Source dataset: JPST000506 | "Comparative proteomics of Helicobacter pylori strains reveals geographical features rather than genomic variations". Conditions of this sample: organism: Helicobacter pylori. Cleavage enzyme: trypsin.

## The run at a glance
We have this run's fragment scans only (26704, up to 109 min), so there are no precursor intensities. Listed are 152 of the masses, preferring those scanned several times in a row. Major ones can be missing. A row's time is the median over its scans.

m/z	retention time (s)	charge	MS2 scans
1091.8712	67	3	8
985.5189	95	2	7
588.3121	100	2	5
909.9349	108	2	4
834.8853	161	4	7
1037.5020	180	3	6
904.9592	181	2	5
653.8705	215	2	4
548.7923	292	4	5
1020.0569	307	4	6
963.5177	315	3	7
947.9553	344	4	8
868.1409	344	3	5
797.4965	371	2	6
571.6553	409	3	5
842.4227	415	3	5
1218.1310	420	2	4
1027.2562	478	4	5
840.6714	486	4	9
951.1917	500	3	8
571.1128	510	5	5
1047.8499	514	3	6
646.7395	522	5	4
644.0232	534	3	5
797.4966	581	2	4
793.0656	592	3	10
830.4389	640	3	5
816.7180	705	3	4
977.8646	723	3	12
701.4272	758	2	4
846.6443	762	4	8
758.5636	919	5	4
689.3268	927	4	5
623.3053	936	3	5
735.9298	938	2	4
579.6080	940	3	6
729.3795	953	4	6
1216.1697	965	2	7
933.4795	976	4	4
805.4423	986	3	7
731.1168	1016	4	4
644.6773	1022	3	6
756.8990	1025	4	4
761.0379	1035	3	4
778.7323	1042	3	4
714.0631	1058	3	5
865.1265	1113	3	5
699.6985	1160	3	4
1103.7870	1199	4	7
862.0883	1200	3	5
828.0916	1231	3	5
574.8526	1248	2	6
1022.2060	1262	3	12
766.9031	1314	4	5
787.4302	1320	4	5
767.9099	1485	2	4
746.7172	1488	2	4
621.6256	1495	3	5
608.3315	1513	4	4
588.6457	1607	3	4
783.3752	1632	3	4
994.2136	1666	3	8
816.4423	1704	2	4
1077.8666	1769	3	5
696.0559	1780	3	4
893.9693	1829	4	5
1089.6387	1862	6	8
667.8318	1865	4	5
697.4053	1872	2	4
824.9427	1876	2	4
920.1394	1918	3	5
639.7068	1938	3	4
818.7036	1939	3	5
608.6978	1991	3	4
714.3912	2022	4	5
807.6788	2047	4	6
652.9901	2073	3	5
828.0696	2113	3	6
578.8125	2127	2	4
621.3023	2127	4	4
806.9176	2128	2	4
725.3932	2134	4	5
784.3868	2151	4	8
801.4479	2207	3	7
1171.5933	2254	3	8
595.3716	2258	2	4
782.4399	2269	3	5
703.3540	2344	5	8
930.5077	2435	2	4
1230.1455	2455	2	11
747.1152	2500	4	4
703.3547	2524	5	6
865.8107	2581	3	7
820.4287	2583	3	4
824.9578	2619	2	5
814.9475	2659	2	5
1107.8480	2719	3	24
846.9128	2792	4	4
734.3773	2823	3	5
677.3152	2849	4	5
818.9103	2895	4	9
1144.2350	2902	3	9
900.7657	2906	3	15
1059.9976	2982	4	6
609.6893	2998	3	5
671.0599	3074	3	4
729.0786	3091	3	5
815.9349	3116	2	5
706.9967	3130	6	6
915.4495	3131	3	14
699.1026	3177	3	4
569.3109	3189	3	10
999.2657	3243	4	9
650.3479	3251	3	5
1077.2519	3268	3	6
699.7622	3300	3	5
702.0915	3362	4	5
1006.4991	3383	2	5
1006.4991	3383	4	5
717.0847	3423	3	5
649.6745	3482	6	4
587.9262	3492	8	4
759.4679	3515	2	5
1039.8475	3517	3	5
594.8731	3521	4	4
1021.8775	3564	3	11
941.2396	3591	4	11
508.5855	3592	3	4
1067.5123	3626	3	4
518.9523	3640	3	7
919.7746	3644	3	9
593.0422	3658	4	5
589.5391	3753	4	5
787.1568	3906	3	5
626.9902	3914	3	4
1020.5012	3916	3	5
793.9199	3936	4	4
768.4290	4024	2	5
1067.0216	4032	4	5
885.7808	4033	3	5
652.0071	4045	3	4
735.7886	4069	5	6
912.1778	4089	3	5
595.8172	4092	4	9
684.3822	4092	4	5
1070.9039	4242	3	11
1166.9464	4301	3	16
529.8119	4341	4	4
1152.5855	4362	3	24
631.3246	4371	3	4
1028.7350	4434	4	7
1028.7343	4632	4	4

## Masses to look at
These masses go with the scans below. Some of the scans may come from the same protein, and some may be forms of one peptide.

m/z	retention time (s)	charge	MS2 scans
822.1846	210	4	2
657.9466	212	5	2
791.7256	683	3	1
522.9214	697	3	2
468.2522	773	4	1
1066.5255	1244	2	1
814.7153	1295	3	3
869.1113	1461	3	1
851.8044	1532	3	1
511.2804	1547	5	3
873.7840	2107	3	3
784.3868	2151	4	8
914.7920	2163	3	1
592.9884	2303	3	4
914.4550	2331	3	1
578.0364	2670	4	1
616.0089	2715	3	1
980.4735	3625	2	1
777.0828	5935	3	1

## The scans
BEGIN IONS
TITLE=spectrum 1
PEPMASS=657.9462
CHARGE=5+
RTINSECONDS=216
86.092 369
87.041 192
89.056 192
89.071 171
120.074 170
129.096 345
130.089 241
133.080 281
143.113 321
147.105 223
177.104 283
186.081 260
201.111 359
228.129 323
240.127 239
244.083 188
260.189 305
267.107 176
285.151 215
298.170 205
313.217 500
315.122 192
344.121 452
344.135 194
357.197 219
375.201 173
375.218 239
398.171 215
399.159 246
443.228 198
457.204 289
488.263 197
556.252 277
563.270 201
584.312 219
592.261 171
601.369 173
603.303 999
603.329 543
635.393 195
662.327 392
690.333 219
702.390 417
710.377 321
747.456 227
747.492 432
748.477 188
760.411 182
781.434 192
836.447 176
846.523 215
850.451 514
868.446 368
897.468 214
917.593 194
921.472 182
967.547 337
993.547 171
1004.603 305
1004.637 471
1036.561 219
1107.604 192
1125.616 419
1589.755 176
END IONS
Peptide: GLGNLFSLVHESQKPISYLSVGQEVPMDLK - 0.60; or another sequence or form - 0.40
Assigned peaks:
y(5)	603.329
y(6)	702.390
b(3)	228.129
a(2)	143.113
y(2)	260.189
y(1)-NH3	130.089
y(3)	375.218
y(3)-H2O	357.197
b(11)++	584.312
y(4)-H2O	488.263

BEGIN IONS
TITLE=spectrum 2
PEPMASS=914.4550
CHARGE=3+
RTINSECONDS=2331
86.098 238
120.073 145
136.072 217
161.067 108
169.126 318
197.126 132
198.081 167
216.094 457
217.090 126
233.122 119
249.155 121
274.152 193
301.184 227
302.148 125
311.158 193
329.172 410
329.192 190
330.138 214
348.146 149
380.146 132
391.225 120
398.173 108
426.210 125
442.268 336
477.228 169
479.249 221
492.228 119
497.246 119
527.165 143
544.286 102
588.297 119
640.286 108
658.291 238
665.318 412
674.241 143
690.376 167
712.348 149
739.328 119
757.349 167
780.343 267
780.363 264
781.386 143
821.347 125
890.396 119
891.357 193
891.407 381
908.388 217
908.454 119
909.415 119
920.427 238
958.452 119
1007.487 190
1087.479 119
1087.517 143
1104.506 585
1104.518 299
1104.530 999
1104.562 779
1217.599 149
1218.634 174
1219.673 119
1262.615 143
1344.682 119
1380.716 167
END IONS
Peptide: NTLIYPYSFYVYLPVKDGENFAK - 0.99
Assigned peaks:
y(10)	1104.562
b(2)	216.094
y(6)	665.318
y(8)-NH3	891.407
b(4)	442.268
y(7)	780.343
L/I immonium	86.098
PYSFY internal	658.291
a(3)	301.184
y(4)	479.249
b(3)-H2O	311.158
b(3)	329.192
y(9)	1007.487
y(12)	1380.716
b(2)-H2O	198.081
PYSFYV internal	757.349
y(11)	1217.599
y(10)-NH3	1087.517
b(10)	1262.615
b(5)-NH3	588.297
y(8)	908.454
b(11)-NH3	1344.682
YSF internal	398.173
y(10)-NH3++	544.286

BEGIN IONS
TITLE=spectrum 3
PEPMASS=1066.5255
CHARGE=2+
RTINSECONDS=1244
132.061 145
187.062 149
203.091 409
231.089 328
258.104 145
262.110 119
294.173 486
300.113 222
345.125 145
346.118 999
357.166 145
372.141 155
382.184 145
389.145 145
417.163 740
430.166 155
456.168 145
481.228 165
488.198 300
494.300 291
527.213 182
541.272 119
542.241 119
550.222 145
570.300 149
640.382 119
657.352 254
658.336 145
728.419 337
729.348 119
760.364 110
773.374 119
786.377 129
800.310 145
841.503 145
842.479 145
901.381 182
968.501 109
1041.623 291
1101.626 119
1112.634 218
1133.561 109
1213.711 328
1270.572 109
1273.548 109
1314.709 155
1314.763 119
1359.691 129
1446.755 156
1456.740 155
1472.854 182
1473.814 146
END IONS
Peptide: [+42.0106]-MSGAGVLDAKTFTLQEFFK - 0.70; or KISNDTNALFHFANQHFK - 0.10; or another sequence or form - 0.20
The evidence is split between these peptides.
Assigned peaks for the leading candidate:
y(2)	294.173
b(3)-H2O	300.113
b(6)-H2O	527.213
y(12)-H2O	1456.740
y(4)	570.300
b(4)	389.145
b(7)	658.336
y(11)	1359.691
y(12)-NH3++	729.348
b(8)	773.374

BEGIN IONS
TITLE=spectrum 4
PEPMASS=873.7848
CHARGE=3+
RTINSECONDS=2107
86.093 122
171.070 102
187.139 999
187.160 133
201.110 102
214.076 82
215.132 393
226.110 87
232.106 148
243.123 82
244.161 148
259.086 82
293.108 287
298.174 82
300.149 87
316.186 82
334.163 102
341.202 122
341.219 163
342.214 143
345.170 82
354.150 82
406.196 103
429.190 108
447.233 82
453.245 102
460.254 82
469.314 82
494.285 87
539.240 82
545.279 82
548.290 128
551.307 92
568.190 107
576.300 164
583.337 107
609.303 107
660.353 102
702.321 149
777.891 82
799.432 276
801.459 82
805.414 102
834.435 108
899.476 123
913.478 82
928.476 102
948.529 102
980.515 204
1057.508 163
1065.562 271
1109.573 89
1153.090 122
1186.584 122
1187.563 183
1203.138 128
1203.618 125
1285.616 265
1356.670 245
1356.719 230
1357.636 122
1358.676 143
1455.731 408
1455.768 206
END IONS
Peptide: TLTSSGLYEIVVAVEEESENKPPK - 0.99
Assigned peaks:
a(2)	187.139
y(13)	1455.731
b(2)	215.132
YE internal	293.108
y(7)	799.432
b(10)	1065.562
y(11)	1285.616
y(12)	1356.670
y(17)++	980.515
y(3)	341.219
y(9)	1057.508
y(2)	244.161
y(22)++	1203.138
y(10)	1186.584
y(15)++	834.435
y(5)	583.337
LYE internal	406.196
b(7)	660.353
b(8)-H2O	805.414
y(8)	928.476
b(3)-H2O	298.174
b(3)	316.186
y(4)	469.314
y(14)++	777.891

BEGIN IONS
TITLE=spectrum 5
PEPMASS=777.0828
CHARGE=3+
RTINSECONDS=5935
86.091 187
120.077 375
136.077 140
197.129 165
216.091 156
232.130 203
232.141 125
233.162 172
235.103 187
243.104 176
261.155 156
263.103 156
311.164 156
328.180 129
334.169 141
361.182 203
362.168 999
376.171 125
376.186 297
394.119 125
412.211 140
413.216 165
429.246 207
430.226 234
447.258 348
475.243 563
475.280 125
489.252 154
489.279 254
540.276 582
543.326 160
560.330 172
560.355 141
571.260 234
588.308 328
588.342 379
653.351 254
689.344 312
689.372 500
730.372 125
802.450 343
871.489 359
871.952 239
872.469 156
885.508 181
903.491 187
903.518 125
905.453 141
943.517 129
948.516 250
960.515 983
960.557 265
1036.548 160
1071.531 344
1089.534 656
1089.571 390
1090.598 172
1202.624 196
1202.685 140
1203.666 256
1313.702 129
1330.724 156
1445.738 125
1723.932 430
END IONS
Peptide: VDFILPSLNQLEGTITNIEGR - 0.99
Assigned peaks:
b(3)	362.168
y(9)	960.515
PSLNQ internal	540.276
b(4)	475.243
b(16)-H2O	1723.932
y(10)	1089.571
b(5)	588.342
y(16)++	871.489
a(4)	447.258
y(10)-H2O	1071.531
y(7)	802.450
y(5)	588.308
y(6)	689.344
DFI internal	376.186
DFIL internal	489.279
TITN internal	430.226
y(3)	361.182
y(11)	1202.624
y(8)	903.491
b(8)	885.508
y(12)	1330.724
DF internal	263.103
a(3)	334.169
y(12)-NH3	1313.702
y(9)-NH3	943.517
y(2)	232.141

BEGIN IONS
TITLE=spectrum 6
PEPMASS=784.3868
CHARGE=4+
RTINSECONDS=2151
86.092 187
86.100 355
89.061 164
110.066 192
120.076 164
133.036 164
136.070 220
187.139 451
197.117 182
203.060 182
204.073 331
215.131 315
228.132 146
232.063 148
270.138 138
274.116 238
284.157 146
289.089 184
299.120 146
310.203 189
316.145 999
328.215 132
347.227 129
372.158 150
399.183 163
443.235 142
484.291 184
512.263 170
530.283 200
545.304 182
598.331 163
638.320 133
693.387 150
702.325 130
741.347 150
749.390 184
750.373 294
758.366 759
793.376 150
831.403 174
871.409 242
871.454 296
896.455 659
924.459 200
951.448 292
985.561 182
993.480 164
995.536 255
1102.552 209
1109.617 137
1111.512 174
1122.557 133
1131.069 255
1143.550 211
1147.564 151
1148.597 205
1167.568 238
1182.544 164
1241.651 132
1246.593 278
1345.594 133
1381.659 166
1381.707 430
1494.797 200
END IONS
Peptide: none found
Seems to contain ions of: GVAANLEEDSVGVIVFGFGNNIK, charge 3, m/z 783.74; its peaks: b(3) 228.132, y(5) 545.304, y(7) 749.390, y(8) 896.455, y(9) 995.536

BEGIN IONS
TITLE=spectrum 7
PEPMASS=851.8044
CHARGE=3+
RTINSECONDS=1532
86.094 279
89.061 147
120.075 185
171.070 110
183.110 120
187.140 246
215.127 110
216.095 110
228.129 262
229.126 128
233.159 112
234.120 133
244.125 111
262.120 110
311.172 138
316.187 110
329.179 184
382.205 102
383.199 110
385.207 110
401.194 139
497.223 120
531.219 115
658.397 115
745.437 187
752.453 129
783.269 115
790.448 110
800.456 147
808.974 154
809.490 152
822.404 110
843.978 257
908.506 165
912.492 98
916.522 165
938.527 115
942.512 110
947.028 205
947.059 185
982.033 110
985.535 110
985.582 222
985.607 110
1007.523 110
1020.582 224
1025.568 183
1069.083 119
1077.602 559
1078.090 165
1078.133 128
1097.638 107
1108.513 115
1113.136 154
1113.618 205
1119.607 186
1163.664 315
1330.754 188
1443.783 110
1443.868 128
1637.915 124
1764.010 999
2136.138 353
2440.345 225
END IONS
Peptide: INTANFQ[+0.9840]FLFNLGLRMNLARAK - 0.45; or INTANFQFLFNLGLRMN[+0.9840]LARAK - 0.20; or INTANFQFLFN[+0.9840]LGLRMNLARAK - 0.20; or another sequence or form - 0.15
The site of the modification is ambiguous.
Assigned peaks for the leading candidate:
y(15)	1764.010
y(18)++	1077.602
y(20)++	1163.664
L/I immonium	86.094
b(2)	228.129
y(21)	2440.345
y(17)++	1020.582
y(16)++	947.028
b(3)	329.179
y(18)++ iso1	1078.090
y(14)++	808.974
y(19)++	1113.136
y(14)-NH3++	800.456
b(3)-H2O	311.172
y(13)++	752.453
b(5)-NH3	497.223
y(18)-NH3++	1069.083
y(16)-NH3++	938.527
NF internal	262.120
b(4)-NH3	383.199
y(8)-NH3	942.512
b(4)-H2O	382.205

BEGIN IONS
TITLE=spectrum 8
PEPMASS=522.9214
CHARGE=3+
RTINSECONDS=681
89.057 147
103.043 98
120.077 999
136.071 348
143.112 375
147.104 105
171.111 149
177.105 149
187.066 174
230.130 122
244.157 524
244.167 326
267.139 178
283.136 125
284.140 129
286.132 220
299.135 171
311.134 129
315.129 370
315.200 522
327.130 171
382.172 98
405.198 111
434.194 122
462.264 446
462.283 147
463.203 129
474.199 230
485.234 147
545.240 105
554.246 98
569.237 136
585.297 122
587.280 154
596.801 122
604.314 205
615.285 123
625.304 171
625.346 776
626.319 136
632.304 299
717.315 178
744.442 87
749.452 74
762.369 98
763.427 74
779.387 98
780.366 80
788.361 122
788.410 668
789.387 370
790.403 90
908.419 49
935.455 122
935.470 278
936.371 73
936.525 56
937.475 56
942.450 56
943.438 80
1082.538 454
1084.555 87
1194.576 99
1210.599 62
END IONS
Peptide: GLDAQFFYYFAPK - 0.99
Assigned peaks:
y(5)	625.346
y(6)	788.410
y(3)	315.200
y(8)	1082.538
y(4)	462.264
DAQ internal	315.129
y(2)	244.167
b(6)	632.304
y(7)	935.470
FYY internal	474.199
b(3)	286.132
a(6)	604.314
b(2)	171.111
b(5)	485.234
b(6)-NH3	615.285
YYFA internal	545.240
b(7)-NH3	762.369
b(7)	779.387
YFA internal	382.172
y(9)	1210.599
b(8)	942.450

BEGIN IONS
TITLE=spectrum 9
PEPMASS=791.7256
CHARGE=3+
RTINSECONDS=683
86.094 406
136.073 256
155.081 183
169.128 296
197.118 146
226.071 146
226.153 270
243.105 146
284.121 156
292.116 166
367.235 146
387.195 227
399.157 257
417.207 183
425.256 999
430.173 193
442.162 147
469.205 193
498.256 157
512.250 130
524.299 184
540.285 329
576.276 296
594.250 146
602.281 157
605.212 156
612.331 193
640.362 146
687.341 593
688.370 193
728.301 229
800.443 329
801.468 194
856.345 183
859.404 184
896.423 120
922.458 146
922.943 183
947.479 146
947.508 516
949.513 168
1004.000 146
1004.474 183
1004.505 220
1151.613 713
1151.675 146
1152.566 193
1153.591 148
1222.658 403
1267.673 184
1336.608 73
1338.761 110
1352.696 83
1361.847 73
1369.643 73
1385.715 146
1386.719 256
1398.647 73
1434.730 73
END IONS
Peptide: LGPVYTDQNYAGFFIFDHLR - 0.99
Assigned peaks:
y(3)	425.256
y(9)	1151.613
y(5)	687.341
y(7)	947.508
L/I immonium	86.094
y(10)	1222.658
y(4)	540.285
y(6)	800.443
PVYTD internal	576.276
Y immonium	136.073
y(16)++ iso1	1004.505
b(4)	367.235
y(15)++	922.458
y(16)++	1004.000
y(11)	1385.715

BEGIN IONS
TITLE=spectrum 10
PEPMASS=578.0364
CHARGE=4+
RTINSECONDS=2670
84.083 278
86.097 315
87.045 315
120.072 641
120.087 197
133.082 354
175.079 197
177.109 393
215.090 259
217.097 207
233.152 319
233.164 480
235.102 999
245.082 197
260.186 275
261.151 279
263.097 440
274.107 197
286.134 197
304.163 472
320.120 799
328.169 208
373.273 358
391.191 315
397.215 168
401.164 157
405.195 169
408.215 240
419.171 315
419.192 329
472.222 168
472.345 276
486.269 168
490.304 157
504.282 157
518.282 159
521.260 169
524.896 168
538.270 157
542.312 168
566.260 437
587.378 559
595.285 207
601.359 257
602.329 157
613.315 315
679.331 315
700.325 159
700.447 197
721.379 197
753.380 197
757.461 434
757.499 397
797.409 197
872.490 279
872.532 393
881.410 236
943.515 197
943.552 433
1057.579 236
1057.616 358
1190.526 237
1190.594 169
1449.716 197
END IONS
Peptide: IFGSIVENFIGGYHGYFFNK - 0.90
Assigned peaks:
a(2)	233.164
L/I immonium	86.097
y(3)-NH3	391.191
b(2)	261.151
K-NH3 immonium	84.083
y(3)	408.215
y(10)++	595.285
y(12)	1449.716
b(5)	518.282
a(5)	490.304
y(8)++	538.270

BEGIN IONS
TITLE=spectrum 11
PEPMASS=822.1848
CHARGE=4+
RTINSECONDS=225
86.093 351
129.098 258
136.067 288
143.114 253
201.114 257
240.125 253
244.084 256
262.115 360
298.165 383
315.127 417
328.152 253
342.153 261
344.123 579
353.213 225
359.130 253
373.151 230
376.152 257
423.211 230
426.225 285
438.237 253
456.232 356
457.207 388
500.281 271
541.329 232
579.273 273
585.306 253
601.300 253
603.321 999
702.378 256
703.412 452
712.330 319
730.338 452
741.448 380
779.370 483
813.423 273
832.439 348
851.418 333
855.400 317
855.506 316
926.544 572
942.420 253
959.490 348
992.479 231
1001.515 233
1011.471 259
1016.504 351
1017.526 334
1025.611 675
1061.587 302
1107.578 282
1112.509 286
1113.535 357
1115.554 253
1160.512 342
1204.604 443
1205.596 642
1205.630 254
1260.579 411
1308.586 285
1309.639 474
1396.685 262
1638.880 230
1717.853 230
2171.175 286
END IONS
Peptide: GLGNLFSLVHESQKPISYLSVGQEVPMDLK - 0.60; or another sequence or form - 0.40
Assigned peaks:
y(5)	603.321
y(9)	1016.504
y(8)	959.490
b(20)	2171.175
y(7)-H2O	813.423
y(6)	702.378
b(5)-NH3	438.237
a(2)	143.114
b(6)-NH3	585.306
y(10)	1115.554

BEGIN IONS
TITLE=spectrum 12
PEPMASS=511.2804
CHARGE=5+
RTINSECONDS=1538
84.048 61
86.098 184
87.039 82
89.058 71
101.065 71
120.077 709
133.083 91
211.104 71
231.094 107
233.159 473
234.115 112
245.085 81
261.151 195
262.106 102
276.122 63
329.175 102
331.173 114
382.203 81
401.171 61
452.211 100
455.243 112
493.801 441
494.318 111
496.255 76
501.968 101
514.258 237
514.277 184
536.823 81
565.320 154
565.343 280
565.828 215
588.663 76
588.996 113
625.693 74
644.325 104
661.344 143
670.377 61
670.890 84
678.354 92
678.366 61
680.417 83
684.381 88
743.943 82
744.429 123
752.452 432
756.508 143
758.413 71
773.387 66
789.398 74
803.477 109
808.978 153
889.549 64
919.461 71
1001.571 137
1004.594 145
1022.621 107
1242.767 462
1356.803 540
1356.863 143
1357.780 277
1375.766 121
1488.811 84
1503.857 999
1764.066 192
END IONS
Peptide: INTANFQFLFNLGLRMNLARAK - 0.99
Assigned peaks:
y(13)	1503.857
y(12)	1356.803
y(11)	1242.767
y(13)++	752.452
y(10)++	565.343
b(5)	514.258
y(15)	1764.066
L/I immonium	86.098
y(14)++	808.978
b(6)	661.344
y(15)+++ iso1	588.996
y(7)	803.477
b(6)-NH3	644.325
b(3)	329.175
y(13)+++	501.968
y(17)+++	680.417
y(13)-NH3++	743.943
b(4)-H2O	382.203
y(9)++	536.823
b(5)-H2O	496.255
y(15)+++	588.663
b(7)	789.398
y(2)-NH3++	101.065
b(2)-NH3	211.104
b(8)-NH3	919.461
y(12)-NH3++	670.377
Q-NH3 immonium	84.048

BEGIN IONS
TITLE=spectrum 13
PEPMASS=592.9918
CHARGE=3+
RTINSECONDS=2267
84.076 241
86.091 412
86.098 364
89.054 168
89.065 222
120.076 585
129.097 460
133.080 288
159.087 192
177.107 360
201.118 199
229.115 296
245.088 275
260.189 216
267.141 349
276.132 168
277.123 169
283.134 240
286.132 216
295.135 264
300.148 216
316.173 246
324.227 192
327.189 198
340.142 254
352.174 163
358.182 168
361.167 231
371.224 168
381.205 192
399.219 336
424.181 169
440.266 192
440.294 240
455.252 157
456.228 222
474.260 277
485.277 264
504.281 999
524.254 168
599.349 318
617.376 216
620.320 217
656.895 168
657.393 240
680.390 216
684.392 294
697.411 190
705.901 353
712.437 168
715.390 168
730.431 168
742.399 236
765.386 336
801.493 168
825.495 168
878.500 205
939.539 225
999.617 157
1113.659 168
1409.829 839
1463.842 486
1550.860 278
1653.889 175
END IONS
Peptide: FFELDIPNALIPM[+15.9949]IK - 0.99
Assigned peaks:
y(4)	504.281
a(1)	120.076
L/I immonium	86.098
a(2)	267.141
b(6)	765.386
b(2)	295.135
PNA internal	283.134
y(5)	617.376
y(2)	260.189
LIP internal	324.227
b(2)-H2O	277.123
b(3)	424.181
y(6)	730.431
y(7)	801.493

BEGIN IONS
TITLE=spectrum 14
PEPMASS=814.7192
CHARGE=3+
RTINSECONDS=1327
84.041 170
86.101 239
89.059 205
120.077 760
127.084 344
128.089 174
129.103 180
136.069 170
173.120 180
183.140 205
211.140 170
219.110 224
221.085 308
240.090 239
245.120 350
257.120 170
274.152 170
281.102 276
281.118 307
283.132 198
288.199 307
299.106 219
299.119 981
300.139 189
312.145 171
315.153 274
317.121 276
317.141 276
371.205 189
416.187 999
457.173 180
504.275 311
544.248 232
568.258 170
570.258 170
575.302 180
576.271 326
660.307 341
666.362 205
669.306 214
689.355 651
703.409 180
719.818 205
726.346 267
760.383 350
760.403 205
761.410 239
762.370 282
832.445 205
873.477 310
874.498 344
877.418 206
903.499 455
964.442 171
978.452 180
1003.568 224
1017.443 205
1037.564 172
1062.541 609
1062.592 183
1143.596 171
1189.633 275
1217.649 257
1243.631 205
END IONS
Peptide: NFNPFKDN[+0.9840]GFAQGMLANASAQAK - 0.50; or N[+0.9840]FNPFKDNGFAQGMLANASAQAK - 0.20; or NFN[+0.9840]PFKDNGFAQGMLANASAQAK - 0.10; or another sequence or form - 0.20
The site of the modification is ambiguous.
Assigned peaks for the leading candidate:
y(7)	689.355
y(5)	504.275
y(9)	873.477
y(12)	1189.633
b(16)++	877.418
y(13)-NH3	1243.631
b(13)++	719.818
y(8)	760.403
b(9)-H2O	1017.443
b(8)	978.452
y(1)-H2O	129.103
y(6)	575.302

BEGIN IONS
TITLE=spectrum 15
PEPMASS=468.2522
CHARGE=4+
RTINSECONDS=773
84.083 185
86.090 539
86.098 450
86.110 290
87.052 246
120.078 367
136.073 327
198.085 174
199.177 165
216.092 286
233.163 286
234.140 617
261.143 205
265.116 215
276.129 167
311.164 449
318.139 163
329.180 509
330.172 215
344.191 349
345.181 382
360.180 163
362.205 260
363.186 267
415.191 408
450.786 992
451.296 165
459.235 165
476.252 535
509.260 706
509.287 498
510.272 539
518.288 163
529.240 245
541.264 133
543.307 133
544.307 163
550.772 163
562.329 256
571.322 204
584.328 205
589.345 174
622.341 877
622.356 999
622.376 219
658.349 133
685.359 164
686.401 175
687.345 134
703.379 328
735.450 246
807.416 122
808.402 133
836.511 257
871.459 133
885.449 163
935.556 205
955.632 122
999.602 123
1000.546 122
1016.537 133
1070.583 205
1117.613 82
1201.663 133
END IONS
Peptide: NTIFLNPAYTILFQSK - 0.99
Assigned peaks:
y(5)	622.356
y(4)	509.260
y(2)	234.140
b(4)	476.252
b(3)	329.180
L/I immonium	86.098
b(3)-H2O	311.164
y(3)-NH3	345.181
F immonium	120.078
y(3)-H2O	344.191
b(6)	703.379
Y immonium	136.073
b(2)	216.092
y(3)	362.205
y(7)	836.511
a(1)	87.052
y(6)	735.450
YT internal	265.116
y(10)++	584.328
y(9)	1070.583
b(5)-H2O	571.322
K-NH3 immonium	84.083
b(2)-H2O	198.085
b(5)	589.345
b(4)-NH3	459.235
b(6)-H2O	685.359
b(8)	871.459
b(9)-H2O	1016.537

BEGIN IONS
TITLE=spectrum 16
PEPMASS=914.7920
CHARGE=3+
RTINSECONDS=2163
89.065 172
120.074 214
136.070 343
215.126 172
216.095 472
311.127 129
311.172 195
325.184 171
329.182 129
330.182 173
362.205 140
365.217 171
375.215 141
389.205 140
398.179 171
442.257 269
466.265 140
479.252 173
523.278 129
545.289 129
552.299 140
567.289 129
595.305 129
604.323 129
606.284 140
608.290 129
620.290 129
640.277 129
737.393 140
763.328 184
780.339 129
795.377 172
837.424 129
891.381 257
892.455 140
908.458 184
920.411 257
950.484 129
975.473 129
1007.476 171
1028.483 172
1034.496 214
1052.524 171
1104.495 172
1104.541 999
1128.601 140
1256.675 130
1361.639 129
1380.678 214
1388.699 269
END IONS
Peptide: NTLIYPYSFYVYLPVKDGENFAK via the M+1 peak - 0.85; or another sequence or form - 0.15
Assigned peaks:
y(10)	1104.541
b(2)	216.095
Y immonium	136.070
b(4)	442.257
y(8)-NH3	891.381
y(12)	1380.678
b(3)-H2O	311.172
y(7)-NH3	763.328
y(8)	908.458
y(4)	479.252
y(3)	365.217
y(9)	1007.476
b(3)	329.182
b(11)	1361.639
y(5)	608.290
y(7)	780.339

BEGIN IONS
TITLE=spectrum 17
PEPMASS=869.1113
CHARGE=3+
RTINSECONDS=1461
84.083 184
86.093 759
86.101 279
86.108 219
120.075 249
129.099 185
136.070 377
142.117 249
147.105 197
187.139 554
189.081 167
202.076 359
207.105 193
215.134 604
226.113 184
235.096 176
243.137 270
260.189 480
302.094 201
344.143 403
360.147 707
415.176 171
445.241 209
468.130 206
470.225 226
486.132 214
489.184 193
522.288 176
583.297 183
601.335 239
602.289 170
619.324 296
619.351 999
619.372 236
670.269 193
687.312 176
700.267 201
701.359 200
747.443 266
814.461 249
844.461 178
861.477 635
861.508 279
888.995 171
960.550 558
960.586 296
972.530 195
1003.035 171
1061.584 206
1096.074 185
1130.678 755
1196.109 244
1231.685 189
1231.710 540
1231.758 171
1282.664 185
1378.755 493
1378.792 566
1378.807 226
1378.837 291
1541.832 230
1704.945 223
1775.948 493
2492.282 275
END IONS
Peptide: ITSNADDIAYYFTGIVNKPFDIK - 0.99
Assigned peaks:
y(5)	619.351
a(1)	86.093
y(10)	1130.678
y(7)	861.477
b(2)	215.134
y(8)	960.550
a(2)	187.139
y(11)	1231.710
y(12)	1378.755
y(15)	1775.948
y(2)	260.189
DDI internal	344.143
y(22)	2492.282
y(6)	747.443
y(21)++	1196.109
y(5)-H2O	601.335
y(13)	1541.832
b(5)-NH3	470.225
y(14)	1704.945
b(7)-NH3	700.267
K-NH3 immonium	84.083
y(7)-NH3	844.461
y(4)	522.288
b(6)	602.289

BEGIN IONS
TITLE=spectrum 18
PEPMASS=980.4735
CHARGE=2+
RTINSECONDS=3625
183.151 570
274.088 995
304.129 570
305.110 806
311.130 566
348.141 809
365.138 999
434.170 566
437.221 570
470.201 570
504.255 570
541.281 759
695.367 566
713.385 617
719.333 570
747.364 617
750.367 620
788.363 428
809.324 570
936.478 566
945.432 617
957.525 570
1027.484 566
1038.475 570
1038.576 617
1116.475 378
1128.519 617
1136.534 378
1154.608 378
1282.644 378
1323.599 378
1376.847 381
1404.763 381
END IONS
Peptide: none found

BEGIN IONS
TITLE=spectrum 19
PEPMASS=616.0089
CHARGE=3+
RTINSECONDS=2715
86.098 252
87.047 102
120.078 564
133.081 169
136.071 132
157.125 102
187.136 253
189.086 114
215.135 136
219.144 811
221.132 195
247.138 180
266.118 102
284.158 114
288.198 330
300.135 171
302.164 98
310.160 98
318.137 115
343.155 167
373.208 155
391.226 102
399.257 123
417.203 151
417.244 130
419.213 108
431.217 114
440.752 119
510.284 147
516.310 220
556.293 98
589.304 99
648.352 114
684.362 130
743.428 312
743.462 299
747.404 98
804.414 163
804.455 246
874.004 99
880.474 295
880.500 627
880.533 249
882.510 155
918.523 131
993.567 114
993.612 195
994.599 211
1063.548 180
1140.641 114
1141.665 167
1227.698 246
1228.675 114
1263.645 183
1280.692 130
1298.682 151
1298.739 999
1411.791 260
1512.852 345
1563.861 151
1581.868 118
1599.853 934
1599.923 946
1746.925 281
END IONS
Peptide: VFSTIASFLHQVVELR - 0.99
Assigned peaks:
y(11)	1298.739
y(14)	1599.853
a(2)	219.144
y(7)	880.500
F immonium	120.078
y(13)	1512.852
y(2)	288.198
y(6)	743.428
y(15)	1746.925
y(12)	1411.791
L/I immonium	86.098
y(10)	1227.698
y(4)	516.310
b(2)	247.138
STIA internal	373.208
b(4)-H2O	417.203
TI internal	215.135
y(3)	417.244
y(11)-H2O	1280.692
y(7)++	440.752
y(14)-H2O	1581.868
ST internal	189.086
STI-H2O internal	284.158
y(8)	993.567
y(9)	1140.641
HQ internal	266.118
y(15)++	874.004
STI internal	302.164

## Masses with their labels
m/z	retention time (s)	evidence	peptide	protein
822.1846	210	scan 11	GLGNLFSLVHESQKPISYLSVGQEVPMDLK (uncertain)	flhF, if the peptide is right
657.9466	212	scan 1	GLGNLFSLVHESQKPISYLSVGQEVPMDLK (uncertain)	flhF, if the peptide is right
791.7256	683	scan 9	LGPVYTDQNYAGFFIFDHLR	TonB-dependent receptor family protein (A0A7K1P211)
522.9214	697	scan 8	GLDAQFFYYFAPK	Outer membrane protein (A0AAD1G3Q6)
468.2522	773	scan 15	NTIFLNPAYTILFQSK	ygiC
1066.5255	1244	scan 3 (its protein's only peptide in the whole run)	[+42.0106]-MSGAGVLDAKTFTLQEFFK (uncertain)	a variant or close relative of TolC family protein (A0AAW8XF55), if the peptide is right (rests on one peptide)
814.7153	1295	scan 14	NFNPFKDN[+0.9840]GFAQGMLANASAQAK (only a guess)	a variant or close relative of babB, if the peptide is right
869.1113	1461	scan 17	ITSNADDIAYYFTGIVNKPFDIK	TonB-dependent receptor family protein (A0A7K1P211)
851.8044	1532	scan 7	INTANFQ[+0.9840]FLFNLGLRMNLARAK (site uncertain)	babB
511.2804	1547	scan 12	INTANFQFLFNLGLRMNLARAK	babB
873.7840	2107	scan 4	TLTSSGLYEIVVAVEEESENKPPK	a variant or close relative of flhF
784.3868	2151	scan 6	unassigned	-
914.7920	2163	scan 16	NTLIYPYSFYVYLPVKDGENFAK via the M+1 peak	a variant or close relative of Succinyldiaminopimelate transaminase (A0AAE7PJJ4)
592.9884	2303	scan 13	FFELDIPNALIPM[+15.9949]IK	ygiC
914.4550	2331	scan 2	NTLIYPYSFYVYLPVKDGENFAK	a variant or close relative of Succinyldiaminopimelate transaminase (A0AAE7PJJ4)
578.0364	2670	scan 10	IFGSIVENFIGGYHGYFFNK	Outer membrane protein (A0AAD1G3Q6)
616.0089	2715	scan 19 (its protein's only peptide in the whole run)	VFSTIASFLHQVVELR	a variant or close relative of NADH-quinone oxidoreductase subunit L (A0A438ZEM9) (rests on one peptide)
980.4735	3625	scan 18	unassigned	-
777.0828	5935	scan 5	VDFILPSLNQLEGTITNIEGR	NADH dehydrogenase (A0A4Y4WQZ7)

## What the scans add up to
- Scans 8 and 10: 2 peptides of Outer membrane protein (HPATCC43504_01106, A0AAD1G3Q6). These scans cover residues 132-151 and 277-289 of its 538 residues.
- Scans 9 and 17: 2 peptides of TonB-dependent receptor family protein (F7218_07865, A0A7K1P211). These scans cover residues 351-370 and 611-633 of its 767 residues.
- Scans 13 and 15: 2 peptides of Acid--amine ligase YgiC (ygiC, A0AAD1G4H9). These scans cover residues 70-84 and 261-276 of its 390 residues.